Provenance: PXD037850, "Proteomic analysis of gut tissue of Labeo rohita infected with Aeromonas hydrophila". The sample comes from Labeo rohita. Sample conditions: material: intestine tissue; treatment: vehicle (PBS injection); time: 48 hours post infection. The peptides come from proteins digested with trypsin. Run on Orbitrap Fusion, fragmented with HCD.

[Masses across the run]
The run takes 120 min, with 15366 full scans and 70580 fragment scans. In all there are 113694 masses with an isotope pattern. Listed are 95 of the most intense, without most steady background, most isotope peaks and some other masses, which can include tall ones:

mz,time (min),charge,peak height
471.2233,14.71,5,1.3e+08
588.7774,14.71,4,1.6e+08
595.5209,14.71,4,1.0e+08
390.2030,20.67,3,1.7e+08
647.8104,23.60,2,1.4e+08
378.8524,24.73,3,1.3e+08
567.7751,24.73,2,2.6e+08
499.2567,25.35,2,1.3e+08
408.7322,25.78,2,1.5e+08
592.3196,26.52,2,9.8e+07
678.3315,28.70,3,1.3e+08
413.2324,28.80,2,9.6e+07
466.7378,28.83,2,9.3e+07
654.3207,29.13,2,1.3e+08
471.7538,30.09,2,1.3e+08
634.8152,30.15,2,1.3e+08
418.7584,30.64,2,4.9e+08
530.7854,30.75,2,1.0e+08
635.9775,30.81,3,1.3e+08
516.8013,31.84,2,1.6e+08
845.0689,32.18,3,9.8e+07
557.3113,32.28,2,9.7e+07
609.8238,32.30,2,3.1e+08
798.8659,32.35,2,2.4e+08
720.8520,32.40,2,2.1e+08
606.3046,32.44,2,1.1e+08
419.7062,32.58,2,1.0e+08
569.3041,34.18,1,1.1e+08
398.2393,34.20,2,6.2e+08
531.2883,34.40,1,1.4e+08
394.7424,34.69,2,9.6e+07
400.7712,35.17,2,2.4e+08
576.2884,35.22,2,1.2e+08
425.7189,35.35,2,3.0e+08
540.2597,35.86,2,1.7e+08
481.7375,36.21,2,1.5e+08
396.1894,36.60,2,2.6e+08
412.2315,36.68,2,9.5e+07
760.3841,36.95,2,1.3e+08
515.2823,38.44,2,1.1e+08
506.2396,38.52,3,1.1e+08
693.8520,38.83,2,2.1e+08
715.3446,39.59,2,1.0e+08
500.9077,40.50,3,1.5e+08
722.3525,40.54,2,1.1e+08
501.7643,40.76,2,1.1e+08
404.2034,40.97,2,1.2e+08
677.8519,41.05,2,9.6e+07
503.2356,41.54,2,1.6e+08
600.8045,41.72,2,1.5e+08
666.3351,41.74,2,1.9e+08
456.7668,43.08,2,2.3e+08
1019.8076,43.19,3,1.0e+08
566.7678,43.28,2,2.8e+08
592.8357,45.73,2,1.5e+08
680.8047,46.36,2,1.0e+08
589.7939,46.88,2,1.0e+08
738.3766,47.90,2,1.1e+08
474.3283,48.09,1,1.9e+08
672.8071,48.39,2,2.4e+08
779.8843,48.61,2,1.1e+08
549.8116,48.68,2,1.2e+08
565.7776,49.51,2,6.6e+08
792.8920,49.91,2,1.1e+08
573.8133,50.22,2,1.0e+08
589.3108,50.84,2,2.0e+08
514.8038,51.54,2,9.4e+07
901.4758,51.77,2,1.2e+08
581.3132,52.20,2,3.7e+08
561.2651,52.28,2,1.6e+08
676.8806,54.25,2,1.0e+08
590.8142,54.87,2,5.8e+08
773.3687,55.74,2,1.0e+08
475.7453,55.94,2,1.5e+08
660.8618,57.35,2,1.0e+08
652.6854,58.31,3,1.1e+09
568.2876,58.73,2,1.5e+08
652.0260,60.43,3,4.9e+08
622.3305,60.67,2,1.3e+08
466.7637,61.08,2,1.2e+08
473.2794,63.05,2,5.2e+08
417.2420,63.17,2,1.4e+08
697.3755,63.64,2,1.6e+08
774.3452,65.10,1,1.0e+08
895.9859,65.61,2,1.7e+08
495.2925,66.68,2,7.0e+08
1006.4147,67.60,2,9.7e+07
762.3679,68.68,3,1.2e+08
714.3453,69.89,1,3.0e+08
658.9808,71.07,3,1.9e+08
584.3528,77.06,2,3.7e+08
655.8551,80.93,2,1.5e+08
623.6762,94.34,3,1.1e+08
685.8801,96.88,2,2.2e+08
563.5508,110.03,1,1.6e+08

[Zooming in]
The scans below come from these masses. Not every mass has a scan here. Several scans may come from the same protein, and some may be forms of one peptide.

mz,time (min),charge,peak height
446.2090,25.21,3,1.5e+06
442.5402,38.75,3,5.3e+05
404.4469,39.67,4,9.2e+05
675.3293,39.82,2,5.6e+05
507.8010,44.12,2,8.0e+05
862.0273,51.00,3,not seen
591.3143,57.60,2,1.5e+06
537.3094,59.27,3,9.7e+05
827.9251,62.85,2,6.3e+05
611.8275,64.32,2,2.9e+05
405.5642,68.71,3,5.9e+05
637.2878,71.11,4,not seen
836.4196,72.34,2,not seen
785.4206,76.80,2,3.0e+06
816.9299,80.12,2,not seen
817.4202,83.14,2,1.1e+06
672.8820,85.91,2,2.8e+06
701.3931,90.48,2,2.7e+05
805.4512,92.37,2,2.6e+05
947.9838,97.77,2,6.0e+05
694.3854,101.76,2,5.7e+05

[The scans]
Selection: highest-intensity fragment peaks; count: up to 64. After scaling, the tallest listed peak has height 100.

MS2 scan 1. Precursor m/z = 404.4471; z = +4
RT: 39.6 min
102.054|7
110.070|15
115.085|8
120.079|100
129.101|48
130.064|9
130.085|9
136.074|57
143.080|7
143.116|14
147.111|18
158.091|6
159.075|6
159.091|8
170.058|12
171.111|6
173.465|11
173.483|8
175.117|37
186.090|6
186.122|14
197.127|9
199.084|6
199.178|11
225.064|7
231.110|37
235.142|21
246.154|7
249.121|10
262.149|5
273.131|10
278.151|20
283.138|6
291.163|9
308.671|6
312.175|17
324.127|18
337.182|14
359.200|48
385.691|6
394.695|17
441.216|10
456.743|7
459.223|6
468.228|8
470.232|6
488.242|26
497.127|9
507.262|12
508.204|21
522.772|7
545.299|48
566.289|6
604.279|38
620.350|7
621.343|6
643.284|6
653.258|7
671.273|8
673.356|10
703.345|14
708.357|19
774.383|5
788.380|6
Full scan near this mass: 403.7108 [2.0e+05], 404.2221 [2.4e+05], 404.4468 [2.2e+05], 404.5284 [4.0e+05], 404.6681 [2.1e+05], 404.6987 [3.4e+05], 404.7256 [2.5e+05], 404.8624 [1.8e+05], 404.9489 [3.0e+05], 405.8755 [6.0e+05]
Ions assigned: 175.12 (y1); 312.18 (y2); 441.22 (y3); 604.28 (y4); 703.35 (y5); 774.38 (y6); 324.13 (b3); 671.27 (b6); 158.09 (y1-NH3); 653.26 (b6-H2O); 643.28 (b12-H2O 2+); 159.08 (a2); 102.05 (Imm-E); 110.07 (Imm-H); 136.07 (Imm-Y)
Sequences that fit:
- ADHPSYVAAVYEHR: confident, 99%
Protein: Biotinidase (ROHU_004659, A0A498NKC4)

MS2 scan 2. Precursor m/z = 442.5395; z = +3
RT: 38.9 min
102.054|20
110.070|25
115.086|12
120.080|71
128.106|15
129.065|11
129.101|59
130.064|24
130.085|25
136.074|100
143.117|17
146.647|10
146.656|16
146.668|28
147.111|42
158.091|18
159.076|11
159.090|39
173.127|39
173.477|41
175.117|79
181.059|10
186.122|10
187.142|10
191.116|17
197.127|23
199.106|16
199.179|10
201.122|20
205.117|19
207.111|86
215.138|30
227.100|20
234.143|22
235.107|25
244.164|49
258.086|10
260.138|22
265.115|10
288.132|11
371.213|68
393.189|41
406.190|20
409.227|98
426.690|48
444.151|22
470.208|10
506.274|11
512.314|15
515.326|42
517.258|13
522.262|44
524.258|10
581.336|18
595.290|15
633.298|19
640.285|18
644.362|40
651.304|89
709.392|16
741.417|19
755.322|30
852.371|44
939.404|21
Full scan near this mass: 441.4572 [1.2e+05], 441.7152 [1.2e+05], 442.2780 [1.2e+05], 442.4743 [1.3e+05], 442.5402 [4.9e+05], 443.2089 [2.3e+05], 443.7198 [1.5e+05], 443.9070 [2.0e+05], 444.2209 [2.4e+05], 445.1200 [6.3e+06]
Ions assigned: 175.12 (y1); 409.23 (y3); 205.12 (y3 2+); 524.26 (y4); 595.29 (y5); 755.32 (y6); 852.37 (y7); 426.69 (y7 2+); 939.40 (y8); 470.21 (y8 2+); 201.12 (b2); 158.09 (y1-NH3); 173.13 (a2); 444.15 (int PC[Carbamidomethyl]AD); 110.07 (Imm-H); 159.09 (Imm-W)
Sequences that fit:
- VTWSPC[Carbamidomethyl]ADPHR: confident, 99%
Protein: Biotinidase (ROHU_004659, A0A498NKC4)

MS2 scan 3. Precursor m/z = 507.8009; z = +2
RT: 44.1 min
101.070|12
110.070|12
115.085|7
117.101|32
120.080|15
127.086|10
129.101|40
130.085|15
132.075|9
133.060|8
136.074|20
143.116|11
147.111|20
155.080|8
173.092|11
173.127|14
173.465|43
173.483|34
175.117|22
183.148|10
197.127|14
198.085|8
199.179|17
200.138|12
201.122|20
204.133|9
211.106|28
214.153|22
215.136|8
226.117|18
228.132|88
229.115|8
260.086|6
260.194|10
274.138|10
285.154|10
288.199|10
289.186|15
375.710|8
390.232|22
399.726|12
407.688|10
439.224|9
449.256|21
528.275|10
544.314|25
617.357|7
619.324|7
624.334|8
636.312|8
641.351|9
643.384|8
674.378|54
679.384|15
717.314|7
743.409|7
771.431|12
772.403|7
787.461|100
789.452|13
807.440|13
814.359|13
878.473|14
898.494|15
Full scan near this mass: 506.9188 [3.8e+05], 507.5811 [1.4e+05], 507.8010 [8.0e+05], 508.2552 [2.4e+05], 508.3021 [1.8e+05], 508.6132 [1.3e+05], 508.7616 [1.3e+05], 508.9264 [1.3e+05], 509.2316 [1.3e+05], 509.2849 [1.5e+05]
Ions assigned: 147.11 (y1); 289.19 (y3); 390.23 (y4); 617.36 (y6); 674.38 (y7); 787.46 (y8); 228.13 (b2); 129.10 (y1-H2O); 130.09 (y1-NH3); 201.12 (y2-NH3); 898.49 (y9-NH3); 449.26 (y9-H2O 2+); 211.11 (b2-NH3); 200.14 (a2); 285.15 (int IGN); 101.07 (Imm-Q)
Sequences that fit:
- VQIGNITAAK: confident, 99%
Protein: T-complex protein 1 subunit gamma (H4Q32_017492, A0ABQ8LXZ3)

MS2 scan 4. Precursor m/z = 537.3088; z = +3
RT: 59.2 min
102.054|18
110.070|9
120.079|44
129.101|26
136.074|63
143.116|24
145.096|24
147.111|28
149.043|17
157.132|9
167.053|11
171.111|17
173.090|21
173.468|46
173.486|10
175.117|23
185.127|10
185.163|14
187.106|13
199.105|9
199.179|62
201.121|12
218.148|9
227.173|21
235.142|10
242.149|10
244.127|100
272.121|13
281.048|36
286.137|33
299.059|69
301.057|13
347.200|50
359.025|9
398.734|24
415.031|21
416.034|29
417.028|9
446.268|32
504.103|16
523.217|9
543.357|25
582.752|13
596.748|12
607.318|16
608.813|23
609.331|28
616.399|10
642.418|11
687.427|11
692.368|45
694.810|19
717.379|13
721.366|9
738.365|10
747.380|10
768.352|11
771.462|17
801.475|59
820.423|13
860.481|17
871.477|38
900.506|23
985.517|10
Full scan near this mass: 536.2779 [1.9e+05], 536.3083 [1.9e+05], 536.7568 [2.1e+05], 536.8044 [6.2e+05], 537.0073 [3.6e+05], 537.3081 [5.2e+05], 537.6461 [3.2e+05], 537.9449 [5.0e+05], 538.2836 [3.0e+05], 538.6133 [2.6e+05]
Ions assigned: 147.11 (y1); 218.15 (y2); 871.48 (y8); 985.52 (y9); 607.32 (y11 2+); 692.37 (y13 2+); 227.17 (b2); 129.10 (y1-H2O); 201.12 (y2-NH3); 199.18 (a2); 102.05 (Imm-E)
Sequences that fit:
- IIAVDLNPDKAEIAK: fairly confident, 90%
Protein: Alcohol dehydrogenase class-3-like isoform X1 (ROHU_023627, A0A498LGP3)

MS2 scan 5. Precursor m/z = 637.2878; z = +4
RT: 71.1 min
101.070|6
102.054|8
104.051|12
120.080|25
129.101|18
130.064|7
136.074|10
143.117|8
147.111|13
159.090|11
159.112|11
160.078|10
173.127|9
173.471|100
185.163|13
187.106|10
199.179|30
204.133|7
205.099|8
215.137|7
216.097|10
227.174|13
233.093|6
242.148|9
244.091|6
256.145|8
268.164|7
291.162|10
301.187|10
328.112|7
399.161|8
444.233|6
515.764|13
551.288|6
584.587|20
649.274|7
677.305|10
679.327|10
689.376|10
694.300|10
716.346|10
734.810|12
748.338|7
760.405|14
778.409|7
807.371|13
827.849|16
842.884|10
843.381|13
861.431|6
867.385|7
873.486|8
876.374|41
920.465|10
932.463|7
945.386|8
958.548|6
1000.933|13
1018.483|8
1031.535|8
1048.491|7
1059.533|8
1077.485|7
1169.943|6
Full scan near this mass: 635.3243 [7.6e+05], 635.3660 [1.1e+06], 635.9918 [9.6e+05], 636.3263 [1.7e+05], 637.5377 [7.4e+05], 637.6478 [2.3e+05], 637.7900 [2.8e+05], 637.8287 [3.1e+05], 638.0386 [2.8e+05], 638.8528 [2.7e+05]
Ions assigned: 147.11 (y1); 204.13 (y2); 291.16 (y3); 945.39 (y9); 677.31 (y13 2+); 734.81 (y14 2+); 827.85 (y15 2+); 876.37 (y16 2+); 584.59 (y16 3+); 233.09 (b2); 129.10 (y1-H2O); 187.11 (y2-NH3); 205.10 (a2); 399.16 (int PWD); 102.05 (Imm-E); 104.05 (Imm-M); 120.08 (Imm-F); 159.09 (Imm-W)
Sequences that fit:
- MTGSGIFTPWDSLAHHDTEGDSGK: fairly confident, 90%
Protein: Biotinidase (ROHU_004659, A0A498NKC4)

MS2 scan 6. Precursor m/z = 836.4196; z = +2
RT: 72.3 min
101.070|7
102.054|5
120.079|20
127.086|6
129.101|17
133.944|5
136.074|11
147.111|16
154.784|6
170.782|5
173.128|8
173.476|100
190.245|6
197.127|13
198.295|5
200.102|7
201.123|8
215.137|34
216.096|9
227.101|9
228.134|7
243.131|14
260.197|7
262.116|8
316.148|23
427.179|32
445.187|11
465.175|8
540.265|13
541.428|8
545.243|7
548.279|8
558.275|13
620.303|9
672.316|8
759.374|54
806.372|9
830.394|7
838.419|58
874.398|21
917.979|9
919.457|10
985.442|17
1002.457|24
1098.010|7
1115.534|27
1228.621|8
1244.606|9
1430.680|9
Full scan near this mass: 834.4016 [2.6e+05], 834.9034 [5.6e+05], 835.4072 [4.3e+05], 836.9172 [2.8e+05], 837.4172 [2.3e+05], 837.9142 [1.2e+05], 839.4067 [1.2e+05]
Ions assigned: 147.11 (y1); 260.20 (y2); 548.28 (y4); 759.37 (y6); 874.40 (y7); 1002.46 (y8); 1115.53 (y9); 558.28 (y9 2+); 1228.62 (y10); 1430.68 (y12); 129.10 (y1-H2O); 427.18 (b4-NH3); 540.27 (b5-NH3); 101.07 (a1); 316.15 (int LSD)
Sequences that fit:
- QLSDLLQDPNC[Carbamidomethyl]QLK: confident, 99%
Protein: Ribonuclease inhibitor (H4Q32_000630, A0ABQ8LIV2)

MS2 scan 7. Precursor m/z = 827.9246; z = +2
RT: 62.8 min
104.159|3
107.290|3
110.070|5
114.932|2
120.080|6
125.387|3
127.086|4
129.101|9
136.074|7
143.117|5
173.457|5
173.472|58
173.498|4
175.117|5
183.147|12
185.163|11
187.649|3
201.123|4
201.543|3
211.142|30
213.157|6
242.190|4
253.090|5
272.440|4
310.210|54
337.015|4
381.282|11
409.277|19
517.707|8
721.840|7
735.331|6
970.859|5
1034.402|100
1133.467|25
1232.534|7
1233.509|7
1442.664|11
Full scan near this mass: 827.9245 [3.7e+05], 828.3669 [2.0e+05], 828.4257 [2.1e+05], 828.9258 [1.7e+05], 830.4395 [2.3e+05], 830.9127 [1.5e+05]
Ions assigned: 175.12 (y1); 1034.40 (y8); 517.71 (y8 2+); 1133.47 (y9); 1232.53 (y10); 1442.66 (y12); 721.84 (y12 2+); 213.16 (b2); 310.21 (b3); 185.16 (a2); 183.15 (int IP-CO); 211.14 (int IP); 409.28 (int PLVV)
Sequences that fit:
- VIPLVVPQC[Carbamidomethyl]GQC[Carbamidomethyl]ER: fairly confident, 90%
Protein: Alcohol dehydrogenase class-3-like isoform X1 (ROHU_023627, A0A498LGP3)

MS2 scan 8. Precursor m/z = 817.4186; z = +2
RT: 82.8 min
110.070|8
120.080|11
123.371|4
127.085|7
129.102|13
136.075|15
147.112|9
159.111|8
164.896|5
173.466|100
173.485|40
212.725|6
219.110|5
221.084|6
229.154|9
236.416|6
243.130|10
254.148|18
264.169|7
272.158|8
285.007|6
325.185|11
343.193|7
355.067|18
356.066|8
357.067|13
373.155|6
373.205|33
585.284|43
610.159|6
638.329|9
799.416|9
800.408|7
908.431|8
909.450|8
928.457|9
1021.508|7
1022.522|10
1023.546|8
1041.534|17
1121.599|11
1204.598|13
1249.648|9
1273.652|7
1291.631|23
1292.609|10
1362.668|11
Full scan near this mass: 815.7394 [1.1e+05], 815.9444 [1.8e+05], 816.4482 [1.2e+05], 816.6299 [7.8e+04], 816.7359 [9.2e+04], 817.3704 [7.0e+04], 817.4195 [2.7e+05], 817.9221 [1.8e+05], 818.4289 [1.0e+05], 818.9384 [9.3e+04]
Ions assigned: 147.11 (y1); 373.21 (y3); 585.28 (y5); 799.42 (y7); 928.46 (y8); 1041.53 (y9); 1204.60 (y10); 1291.63 (y11); 1362.67 (y12); 272.16 (b3); 343.19 (b4); 129.10 (y1-H2O); 254.15 (b3-H2O); 325.19 (b4-H2O); 136.08 (Imm-Y)
Sequences that fit:
- ASIASYLETIPDPEK: confident, 99%
Protein: Biotinidase (ROHU_004659, A0A498NKC4)

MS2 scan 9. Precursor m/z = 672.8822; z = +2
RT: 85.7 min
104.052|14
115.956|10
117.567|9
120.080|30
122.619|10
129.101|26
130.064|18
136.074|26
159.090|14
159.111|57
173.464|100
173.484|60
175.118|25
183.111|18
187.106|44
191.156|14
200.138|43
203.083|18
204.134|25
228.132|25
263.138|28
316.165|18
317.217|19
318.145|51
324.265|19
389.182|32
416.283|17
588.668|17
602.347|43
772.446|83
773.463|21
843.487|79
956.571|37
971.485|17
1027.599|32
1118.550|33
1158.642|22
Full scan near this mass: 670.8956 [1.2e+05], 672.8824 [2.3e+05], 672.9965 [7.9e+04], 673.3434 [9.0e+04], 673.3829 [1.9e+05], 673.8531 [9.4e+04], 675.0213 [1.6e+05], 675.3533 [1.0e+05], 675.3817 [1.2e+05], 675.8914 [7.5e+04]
Ions assigned: 204.13 (y2); 317.22 (y3); 416.28 (y4); 602.35 (y6); 772.45 (y8); 843.49 (y9); 956.57 (y10); 1027.60 (y11); 1158.64 (y12); 187.11 (b2); 318.15 (b3); 389.18 (b4); 129.10 (y1-H2O); 159.11 (a2); 203.08 (int MA); 228.13 (int GIG); 316.17 (int MAL); 104.05 (Imm-M)
Sequences that fit:
- SVMALAGIGEVLGK: confident, 99%
Protein: Barrier-to-autointegration factor (ROHU_020552, A0A498MYH6)

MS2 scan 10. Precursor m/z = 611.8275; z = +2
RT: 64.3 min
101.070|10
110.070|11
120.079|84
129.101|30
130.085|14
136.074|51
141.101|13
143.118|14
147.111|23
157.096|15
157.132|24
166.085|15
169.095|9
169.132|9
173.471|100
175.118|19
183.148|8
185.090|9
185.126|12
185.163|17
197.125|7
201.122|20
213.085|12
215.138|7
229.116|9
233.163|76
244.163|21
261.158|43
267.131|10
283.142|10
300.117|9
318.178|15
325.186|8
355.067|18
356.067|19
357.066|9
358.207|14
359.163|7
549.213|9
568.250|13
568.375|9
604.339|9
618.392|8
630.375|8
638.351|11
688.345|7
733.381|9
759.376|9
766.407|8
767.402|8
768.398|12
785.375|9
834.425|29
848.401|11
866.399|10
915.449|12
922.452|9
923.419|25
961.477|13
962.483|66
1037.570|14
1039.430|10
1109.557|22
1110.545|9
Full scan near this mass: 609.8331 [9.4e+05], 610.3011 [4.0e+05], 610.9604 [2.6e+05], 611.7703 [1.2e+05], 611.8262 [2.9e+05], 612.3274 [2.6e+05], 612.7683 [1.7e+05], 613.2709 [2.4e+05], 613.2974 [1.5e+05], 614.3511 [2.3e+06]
Ions assigned: 147.11 (y1); 244.16 (y2); 358.21 (y3); 604.34 (y5); 733.38 (y6); 834.43 (y7); 962.48 (y9); 1109.56 (y10); 261.16 (b2); 318.18 (b3); 129.10 (y1-H2O); 130.09 (y1-NH3); 961.48 (b9-H2O); 233.16 (a2); 120.08 (Imm-F)
Sequences that fit:
- IFGATEFVNPK: confident, 99%
Protein: Alcohol dehydrogenase class-3-like isoform X1 (ROHU_023627, A0A498LGP3)

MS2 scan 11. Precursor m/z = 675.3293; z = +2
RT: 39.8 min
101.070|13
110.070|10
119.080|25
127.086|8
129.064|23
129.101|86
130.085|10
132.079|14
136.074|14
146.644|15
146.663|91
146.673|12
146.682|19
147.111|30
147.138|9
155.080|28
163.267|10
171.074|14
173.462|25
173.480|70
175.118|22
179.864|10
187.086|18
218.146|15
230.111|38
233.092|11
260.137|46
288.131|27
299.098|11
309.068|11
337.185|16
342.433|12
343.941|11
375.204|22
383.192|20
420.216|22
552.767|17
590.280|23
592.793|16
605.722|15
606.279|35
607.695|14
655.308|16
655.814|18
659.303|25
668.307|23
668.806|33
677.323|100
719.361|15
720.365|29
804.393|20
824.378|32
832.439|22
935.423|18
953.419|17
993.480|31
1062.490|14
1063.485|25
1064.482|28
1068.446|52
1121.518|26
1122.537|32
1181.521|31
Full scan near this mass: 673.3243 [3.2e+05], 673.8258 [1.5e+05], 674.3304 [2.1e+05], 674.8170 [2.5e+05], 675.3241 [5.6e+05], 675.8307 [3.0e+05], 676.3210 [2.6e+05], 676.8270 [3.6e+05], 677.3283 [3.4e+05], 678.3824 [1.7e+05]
Ions assigned: 175.12 (y1); 420.22 (y4); 606.28 (y6); 719.36 (y7); 832.44 (y8); 230.11 (b2); 101.07 (Imm-Q)
Sequences that fit:
- TQQC[Carbamidomethyl]LLADGTSR: leaning, 80%
Protein: Alcohol dehydrogenase class-3-like isoform X1 (ROHU_023627, A0A498LGP3), if the peptide is right

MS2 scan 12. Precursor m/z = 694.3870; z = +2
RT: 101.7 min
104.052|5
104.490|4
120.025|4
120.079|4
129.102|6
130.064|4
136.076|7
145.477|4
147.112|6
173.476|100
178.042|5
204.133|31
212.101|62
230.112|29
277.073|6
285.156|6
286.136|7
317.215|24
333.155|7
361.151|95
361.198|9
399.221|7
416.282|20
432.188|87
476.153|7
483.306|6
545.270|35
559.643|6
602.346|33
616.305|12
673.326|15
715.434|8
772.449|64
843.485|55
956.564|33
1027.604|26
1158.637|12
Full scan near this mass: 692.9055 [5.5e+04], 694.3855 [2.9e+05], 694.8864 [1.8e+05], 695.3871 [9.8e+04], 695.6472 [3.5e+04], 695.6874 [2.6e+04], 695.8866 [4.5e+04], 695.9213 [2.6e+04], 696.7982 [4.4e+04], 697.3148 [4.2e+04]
Relative to scan 9, the neutral mass is about 43.01 Da heavier. Recurring here: that scan's y3, y4, y6, y8, y9, y10, y11 and y12. Shifted by that mass: scan 9's b2 to 230.11, b3 to 361.15, b4 to 432.19.
Ions assigned: 147.11 (y1); 204.13 (y2); 317.22 (y3); 416.28 (y4); 602.35 (y6); 715.43 (y7); 772.45 (y8); 843.49 (y9); 956.56 (y10); 1027.60 (y11); 1158.64 (y12); 230.11 (b2); 361.15 (b3); 432.19 (b4); 545.27 (b5); 616.31 (b6); 673.33 (b7); 129.10 (y1-H2O); 212.10 (b2-H2O); 333.16 (a3); 286.14 (int GEV); 399.22 (int IGEV); 104.05 (Imm-M)
Sequences that fit:
- [Carbamyl]-SVMALAGIGEVLGK: fairly confident, 90%
Protein: Barrier-to-autointegration factor (ROHU_020552, A0A498MYH6)

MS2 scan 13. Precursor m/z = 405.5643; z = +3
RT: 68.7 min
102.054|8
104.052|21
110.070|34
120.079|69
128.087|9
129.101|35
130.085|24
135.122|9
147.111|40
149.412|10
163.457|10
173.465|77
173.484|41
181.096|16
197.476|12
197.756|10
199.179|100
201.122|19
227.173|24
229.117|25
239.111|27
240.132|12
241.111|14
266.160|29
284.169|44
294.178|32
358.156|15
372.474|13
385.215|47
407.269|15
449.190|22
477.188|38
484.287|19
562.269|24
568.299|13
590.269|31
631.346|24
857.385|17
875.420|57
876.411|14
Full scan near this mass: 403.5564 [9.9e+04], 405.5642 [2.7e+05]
Ions assigned: 147.11 (y1); 284.17 (y2); 385.22 (y3); 484.29 (y4); 631.35 (y5); 875.42 (y7); 227.17 (b2); 129.10 (y1-H2O); 130.09 (y1-NH3); 266.16 (y2-H2O); 199.18 (a2); 201.12 (int VT); 229.12 (int LD); 239.11 (int TH); 358.16 (int LDE); 102.05 (Imm-E); 110.07 (Imm-H); 120.08 (Imm-F)
Sequences that fit:
- LLLDEFVTHK: confident, 99%
Protein: Alcohol dehydrogenase class-3-like isoform X1 (ROHU_023627, A0A498LGP3)

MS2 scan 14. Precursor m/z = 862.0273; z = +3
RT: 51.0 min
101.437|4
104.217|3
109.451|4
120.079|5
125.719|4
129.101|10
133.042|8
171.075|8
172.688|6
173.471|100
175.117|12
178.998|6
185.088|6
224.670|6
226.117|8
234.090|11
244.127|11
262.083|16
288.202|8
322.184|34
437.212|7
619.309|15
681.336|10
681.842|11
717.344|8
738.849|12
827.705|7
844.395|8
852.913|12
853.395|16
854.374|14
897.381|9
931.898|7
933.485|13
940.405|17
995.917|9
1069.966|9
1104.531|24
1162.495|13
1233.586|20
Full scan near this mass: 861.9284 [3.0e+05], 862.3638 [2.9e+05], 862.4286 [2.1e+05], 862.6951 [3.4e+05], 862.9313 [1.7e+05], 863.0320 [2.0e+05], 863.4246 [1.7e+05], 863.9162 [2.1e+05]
Ions assigned: 175.12 (y1); 322.18 (y2); 437.21 (y3); 940.41 (y17 2+); 262.08 (b2); 931.90 (y17-NH3 2+); 995.92 (y18-NH3 2+); 133.04 (a1); 234.09 (a2); 120.08 (Imm-F)
Sequences that fit:
- C[Carbamidomethyl]TGEEQSSC[Carbamidomethyl]GGESEHAQTLVDFR: fairly confident, 90%
Protein: Biotinidase (ROHU_004659, A0A498NKC4)

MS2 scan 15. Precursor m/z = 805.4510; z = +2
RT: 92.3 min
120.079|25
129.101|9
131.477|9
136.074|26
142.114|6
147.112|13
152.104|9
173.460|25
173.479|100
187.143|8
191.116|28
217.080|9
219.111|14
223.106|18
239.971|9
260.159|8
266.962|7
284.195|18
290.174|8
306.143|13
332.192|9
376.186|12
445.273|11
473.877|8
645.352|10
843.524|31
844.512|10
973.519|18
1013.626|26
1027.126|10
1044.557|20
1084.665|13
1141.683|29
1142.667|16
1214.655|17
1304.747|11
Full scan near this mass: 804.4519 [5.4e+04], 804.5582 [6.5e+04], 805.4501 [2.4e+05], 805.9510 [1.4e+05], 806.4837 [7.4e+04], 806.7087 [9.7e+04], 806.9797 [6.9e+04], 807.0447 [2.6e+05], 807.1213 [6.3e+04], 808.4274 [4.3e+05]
Ions assigned: 147.11 (y1); 445.27 (y4); 843.52 (y8); 1013.63 (y10); 1084.67 (y11); 1141.68 (y12); 1304.75 (y13); 219.11 (b2); 306.14 (b3); 129.10 (y1-H2O); 191.12 (a2); 120.08 (Imm-F); 136.07 (Imm-Y)
Sequences that fit:
- AFSYGAGITLLAANLK: confident, 99%
Protein: Biotinidase (ROHU_004659, A0A498NKC4)

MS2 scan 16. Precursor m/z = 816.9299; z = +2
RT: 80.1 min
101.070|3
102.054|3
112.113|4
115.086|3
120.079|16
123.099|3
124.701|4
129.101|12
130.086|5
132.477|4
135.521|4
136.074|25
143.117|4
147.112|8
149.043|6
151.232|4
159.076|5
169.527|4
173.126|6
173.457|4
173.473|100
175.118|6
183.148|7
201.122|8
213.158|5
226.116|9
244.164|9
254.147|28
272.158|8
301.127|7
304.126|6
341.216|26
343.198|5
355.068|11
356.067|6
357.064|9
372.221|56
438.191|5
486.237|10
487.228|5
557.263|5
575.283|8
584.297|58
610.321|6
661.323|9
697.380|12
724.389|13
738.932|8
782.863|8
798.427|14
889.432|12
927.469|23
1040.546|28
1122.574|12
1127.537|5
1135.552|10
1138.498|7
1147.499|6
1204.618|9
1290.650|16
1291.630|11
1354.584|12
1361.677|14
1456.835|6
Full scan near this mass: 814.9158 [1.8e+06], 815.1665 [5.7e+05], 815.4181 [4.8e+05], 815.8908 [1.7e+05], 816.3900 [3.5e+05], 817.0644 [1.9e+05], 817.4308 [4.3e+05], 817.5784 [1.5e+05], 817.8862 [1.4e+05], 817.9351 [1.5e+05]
Ions assigned: 147.11 (y1); 372.22 (y3); 584.30 (y5); 697.38 (y6); 798.43 (y7); 927.47 (y8); 1040.55 (y9); 1290.65 (y11); 1361.68 (y12); 159.08 (b2); 272.16 (b3); 343.20 (b4); 129.10 (y1-H2O); 130.09 (y1-NH3); 254.15 (b3-H2O); 575.28 (b6-H2O); 244.16 (a3); 173.13 (int SI-CO); 201.12 (int SI); 226.12 (int PQ); 438.19 (int PDPQ); 101.07 (Imm-Q); 102.05 (Imm-E); 136.07 (Imm-Y)
Sequences that fit:
- ASIASYLETIPDPQK: confident, 99%
Protein: Biotinidase (ROHU_004659, A0A498NKC4)

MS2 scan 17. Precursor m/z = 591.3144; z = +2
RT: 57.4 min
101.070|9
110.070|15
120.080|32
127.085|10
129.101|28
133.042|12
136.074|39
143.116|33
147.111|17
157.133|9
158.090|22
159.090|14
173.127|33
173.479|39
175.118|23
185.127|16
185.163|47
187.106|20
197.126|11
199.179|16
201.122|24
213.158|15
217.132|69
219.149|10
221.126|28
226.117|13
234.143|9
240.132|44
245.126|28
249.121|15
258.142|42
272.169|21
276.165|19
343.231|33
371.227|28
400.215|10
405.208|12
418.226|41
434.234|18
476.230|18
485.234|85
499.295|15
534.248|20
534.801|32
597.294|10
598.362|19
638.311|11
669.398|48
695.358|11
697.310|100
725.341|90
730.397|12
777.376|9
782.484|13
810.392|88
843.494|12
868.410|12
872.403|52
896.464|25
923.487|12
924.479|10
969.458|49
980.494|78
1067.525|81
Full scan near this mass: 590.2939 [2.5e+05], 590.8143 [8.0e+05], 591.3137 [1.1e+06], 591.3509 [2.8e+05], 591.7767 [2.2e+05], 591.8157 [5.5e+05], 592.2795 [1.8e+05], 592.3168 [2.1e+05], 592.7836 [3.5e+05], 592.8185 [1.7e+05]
Ions assigned: 147.11 (y1); 234.14 (y2); 418.23 (y4); 638.31 (y6); 725.34 (y7); 872.40 (y8); 969.46 (y9); 485.23 (y9 2+); 213.16 (b2); 129.10 (y1-H2O); 400.22 (y4-H2O); 476.23 (y9-H2O 2+); 185.16 (a2); 120.08 (Imm-F); 136.07 (Imm-Y)
Sequences that fit:
- LVPFSGYPSSK: confident, 99%
Protein: Biotinidase (ROHU_004659, A0A498NKC4)
Looks chimeric with: ISGLIYEETR (2+, m/z 590.82): 175.12 (y1); 201.12 (b2); 258.14 (b3); 276.17 (y2); 371.23 (b4); 405.21 (y3); 534.25 (y4); 697.31 (y5); 810.39 (y6); 980.49 (y8); 1067.53 (y9)

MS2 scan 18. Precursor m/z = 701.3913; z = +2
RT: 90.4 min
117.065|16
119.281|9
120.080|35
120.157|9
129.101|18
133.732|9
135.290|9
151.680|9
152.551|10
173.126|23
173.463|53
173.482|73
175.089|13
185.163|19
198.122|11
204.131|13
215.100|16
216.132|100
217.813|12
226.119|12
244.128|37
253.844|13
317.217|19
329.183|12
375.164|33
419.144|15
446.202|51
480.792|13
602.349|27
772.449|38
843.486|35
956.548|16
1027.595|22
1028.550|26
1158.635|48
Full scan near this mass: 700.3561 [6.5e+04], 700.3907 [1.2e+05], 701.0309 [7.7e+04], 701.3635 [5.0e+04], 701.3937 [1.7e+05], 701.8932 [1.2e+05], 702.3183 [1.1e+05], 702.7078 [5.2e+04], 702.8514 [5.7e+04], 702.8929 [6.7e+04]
Against scan 9, the neutral mass is about 57.02 Da heavier. Shared peaks include scan 9's y2, y3, y6, y8, y9, y11 and y12. Shifted by that mass: that scan's b2 to 244.13, b3 to 375.16, b4 to 446.20.
Ions assigned: 204.13 (y2); 317.22 (y3); 602.35 (y6); 772.45 (y8); 843.49 (y9); 1027.60 (y11); 1158.64 (y12); 244.13 (b2); 375.16 (b3); 446.20 (b4); 129.10 (y1-H2O); 226.12 (b2-H2O); 117.07 (a1); 216.13 (a2)
Sequences that fit:
- [Carbamidomethyl]-SVMALAGIGEVLGK: leaning, 65%
Protein: Barrier-to-autointegration factor (ROHU_020552, A0A498MYH6), if the peptide is right

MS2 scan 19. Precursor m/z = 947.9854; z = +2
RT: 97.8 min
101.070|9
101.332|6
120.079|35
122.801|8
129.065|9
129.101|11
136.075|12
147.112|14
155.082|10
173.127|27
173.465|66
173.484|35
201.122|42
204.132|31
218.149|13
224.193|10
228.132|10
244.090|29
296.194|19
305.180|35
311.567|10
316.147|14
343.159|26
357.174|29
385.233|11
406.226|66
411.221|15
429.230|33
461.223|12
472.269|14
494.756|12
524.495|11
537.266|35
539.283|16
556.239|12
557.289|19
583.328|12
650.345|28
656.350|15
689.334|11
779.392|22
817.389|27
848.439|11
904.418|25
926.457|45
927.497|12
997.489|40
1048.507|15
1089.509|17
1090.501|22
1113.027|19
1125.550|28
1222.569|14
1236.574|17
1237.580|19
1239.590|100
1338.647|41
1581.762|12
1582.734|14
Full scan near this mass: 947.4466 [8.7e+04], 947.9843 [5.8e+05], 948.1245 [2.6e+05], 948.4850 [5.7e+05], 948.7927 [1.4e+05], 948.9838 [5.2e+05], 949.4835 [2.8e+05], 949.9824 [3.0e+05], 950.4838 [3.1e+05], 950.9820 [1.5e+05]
Ions assigned: 147.11 (y1); 204.13 (y2); 305.18 (y3); 406.23 (y4); 537.27 (y5); 650.35 (y6); 779.39 (y7); 926.46 (y8); 997.49 (y9); 1125.55 (y10); 1239.59 (y11); 1338.65 (y12); 1581.76 (y14); 201.12 (b2); 429.23 (b4); 557.29 (b5); 656.35 (b6); 129.10 (y1-H2O); 1222.57 (y11-NH3); 296.19 (b3-H2O); 411.22 (b4-H2O); 539.28 (b5-H2O); 173.13 (a2); 228.13 (int QV); 244.09 (int DQ); 316.15 (int SLD); 343.16 (int DQV); 357.17 (int LDQ); 101.07 (Imm-Q); 120.08 (Imm-F)
Sequences that fit:
- LSLDQVNQAFELMTTGK: confident, 99%
Protein: Alcohol dehydrogenase class-3-like isoform X1 (ROHU_023627, A0A498LGP3)

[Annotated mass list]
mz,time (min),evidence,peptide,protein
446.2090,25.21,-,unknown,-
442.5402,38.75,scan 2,VTWSPC[Carbamidomethyl]ADPHR,Biotinidase (A0A498NKC4)
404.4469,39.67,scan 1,ADHPSYVAAVYEHR,Biotinidase (A0A498NKC4)
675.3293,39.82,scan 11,TQQC[Carbamidomethyl]LLADGTSR (uncertain),"Alcohol dehydrogenase class-3-like isoform X1 (A0A498LGP3), if the peptide is right"
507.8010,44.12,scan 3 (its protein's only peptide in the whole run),VQIGNITAAK,T-complex protein 1 subunit gamma (A0ABQ8LXZ3) (rests on one peptide)
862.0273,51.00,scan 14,C[Carbamidomethyl]TGEEQSSC[Carbamidomethyl]GGESEHAQTLVDFR,Biotinidase (A0A498NKC4)
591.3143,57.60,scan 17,LVPFSGYPSSK,Biotinidase (A0A498NKC4)
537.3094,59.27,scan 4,IIAVDLNPDKAEIAK,Alcohol dehydrogenase class-3-like isoform X1 (A0A498LGP3)
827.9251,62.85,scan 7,VIPLVVPQC[Carbamidomethyl]GQC[Carbamidomethyl]ER,Alcohol dehydrogenase class-3-like isoform X1 (A0A498LGP3)
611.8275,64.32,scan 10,IFGATEFVNPK,Alcohol dehydrogenase class-3-like isoform X1 (A0A498LGP3)
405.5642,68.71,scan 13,LLLDEFVTHK,Alcohol dehydrogenase class-3-like isoform X1 (A0A498LGP3)
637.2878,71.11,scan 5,MTGSGIFTPWDSLAHHDTEGDSGK,Biotinidase (A0A498NKC4)
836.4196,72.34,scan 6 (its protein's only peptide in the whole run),QLSDLLQDPNC[Carbamidomethyl]QLK,Ribonuclease inhibitor (A0ABQ8LIV2) (rests on one peptide)
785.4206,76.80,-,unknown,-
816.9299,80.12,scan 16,ASIASYLETIPDPQK,Biotinidase (A0A498NKC4)
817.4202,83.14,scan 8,ASIASYLETIPDPEK,Biotinidase (A0A498NKC4)
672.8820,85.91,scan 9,SVMALAGIGEVLGK,Barrier-to-autointegration factor (A0A498MYH6)
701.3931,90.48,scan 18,[Carbamidomethyl]-SVMALAGIGEVLGK (uncertain),"Barrier-to-autointegration factor (A0A498MYH6), if the peptide is right"
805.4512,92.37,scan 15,AFSYGAGITLLAANLK,Biotinidase (A0A498NKC4)
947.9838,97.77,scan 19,LSLDQVNQAFELMTTGK,Alcohol dehydrogenase class-3-like isoform X1 (A0A498LGP3)
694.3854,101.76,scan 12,[Carbamyl]-SVMALAGIGEVLGK,Barrier-to-autointegration factor (A0A498MYH6)

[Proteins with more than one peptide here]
- Scans 1, 2, 5, 8, 14, 15, 16 and 17: 8 peptides of Biotinidase (ROHU_004659, A0A498NKC4). These scans cover residues 21-34, 91-116, 256-271, 316-326, 445-459, 631-654 and 777-799 of its 860 residues.
- Scans 4, 7, 10, 13 and 19: 5 peptides of Alcohol dehydrogenase class-3-like isoform X1 (ROHU_023627, A0A498LGP3). These scans cover residues 445-458, 575-600 and 695-721 of its 729 residues. Scan 11 may belong here too.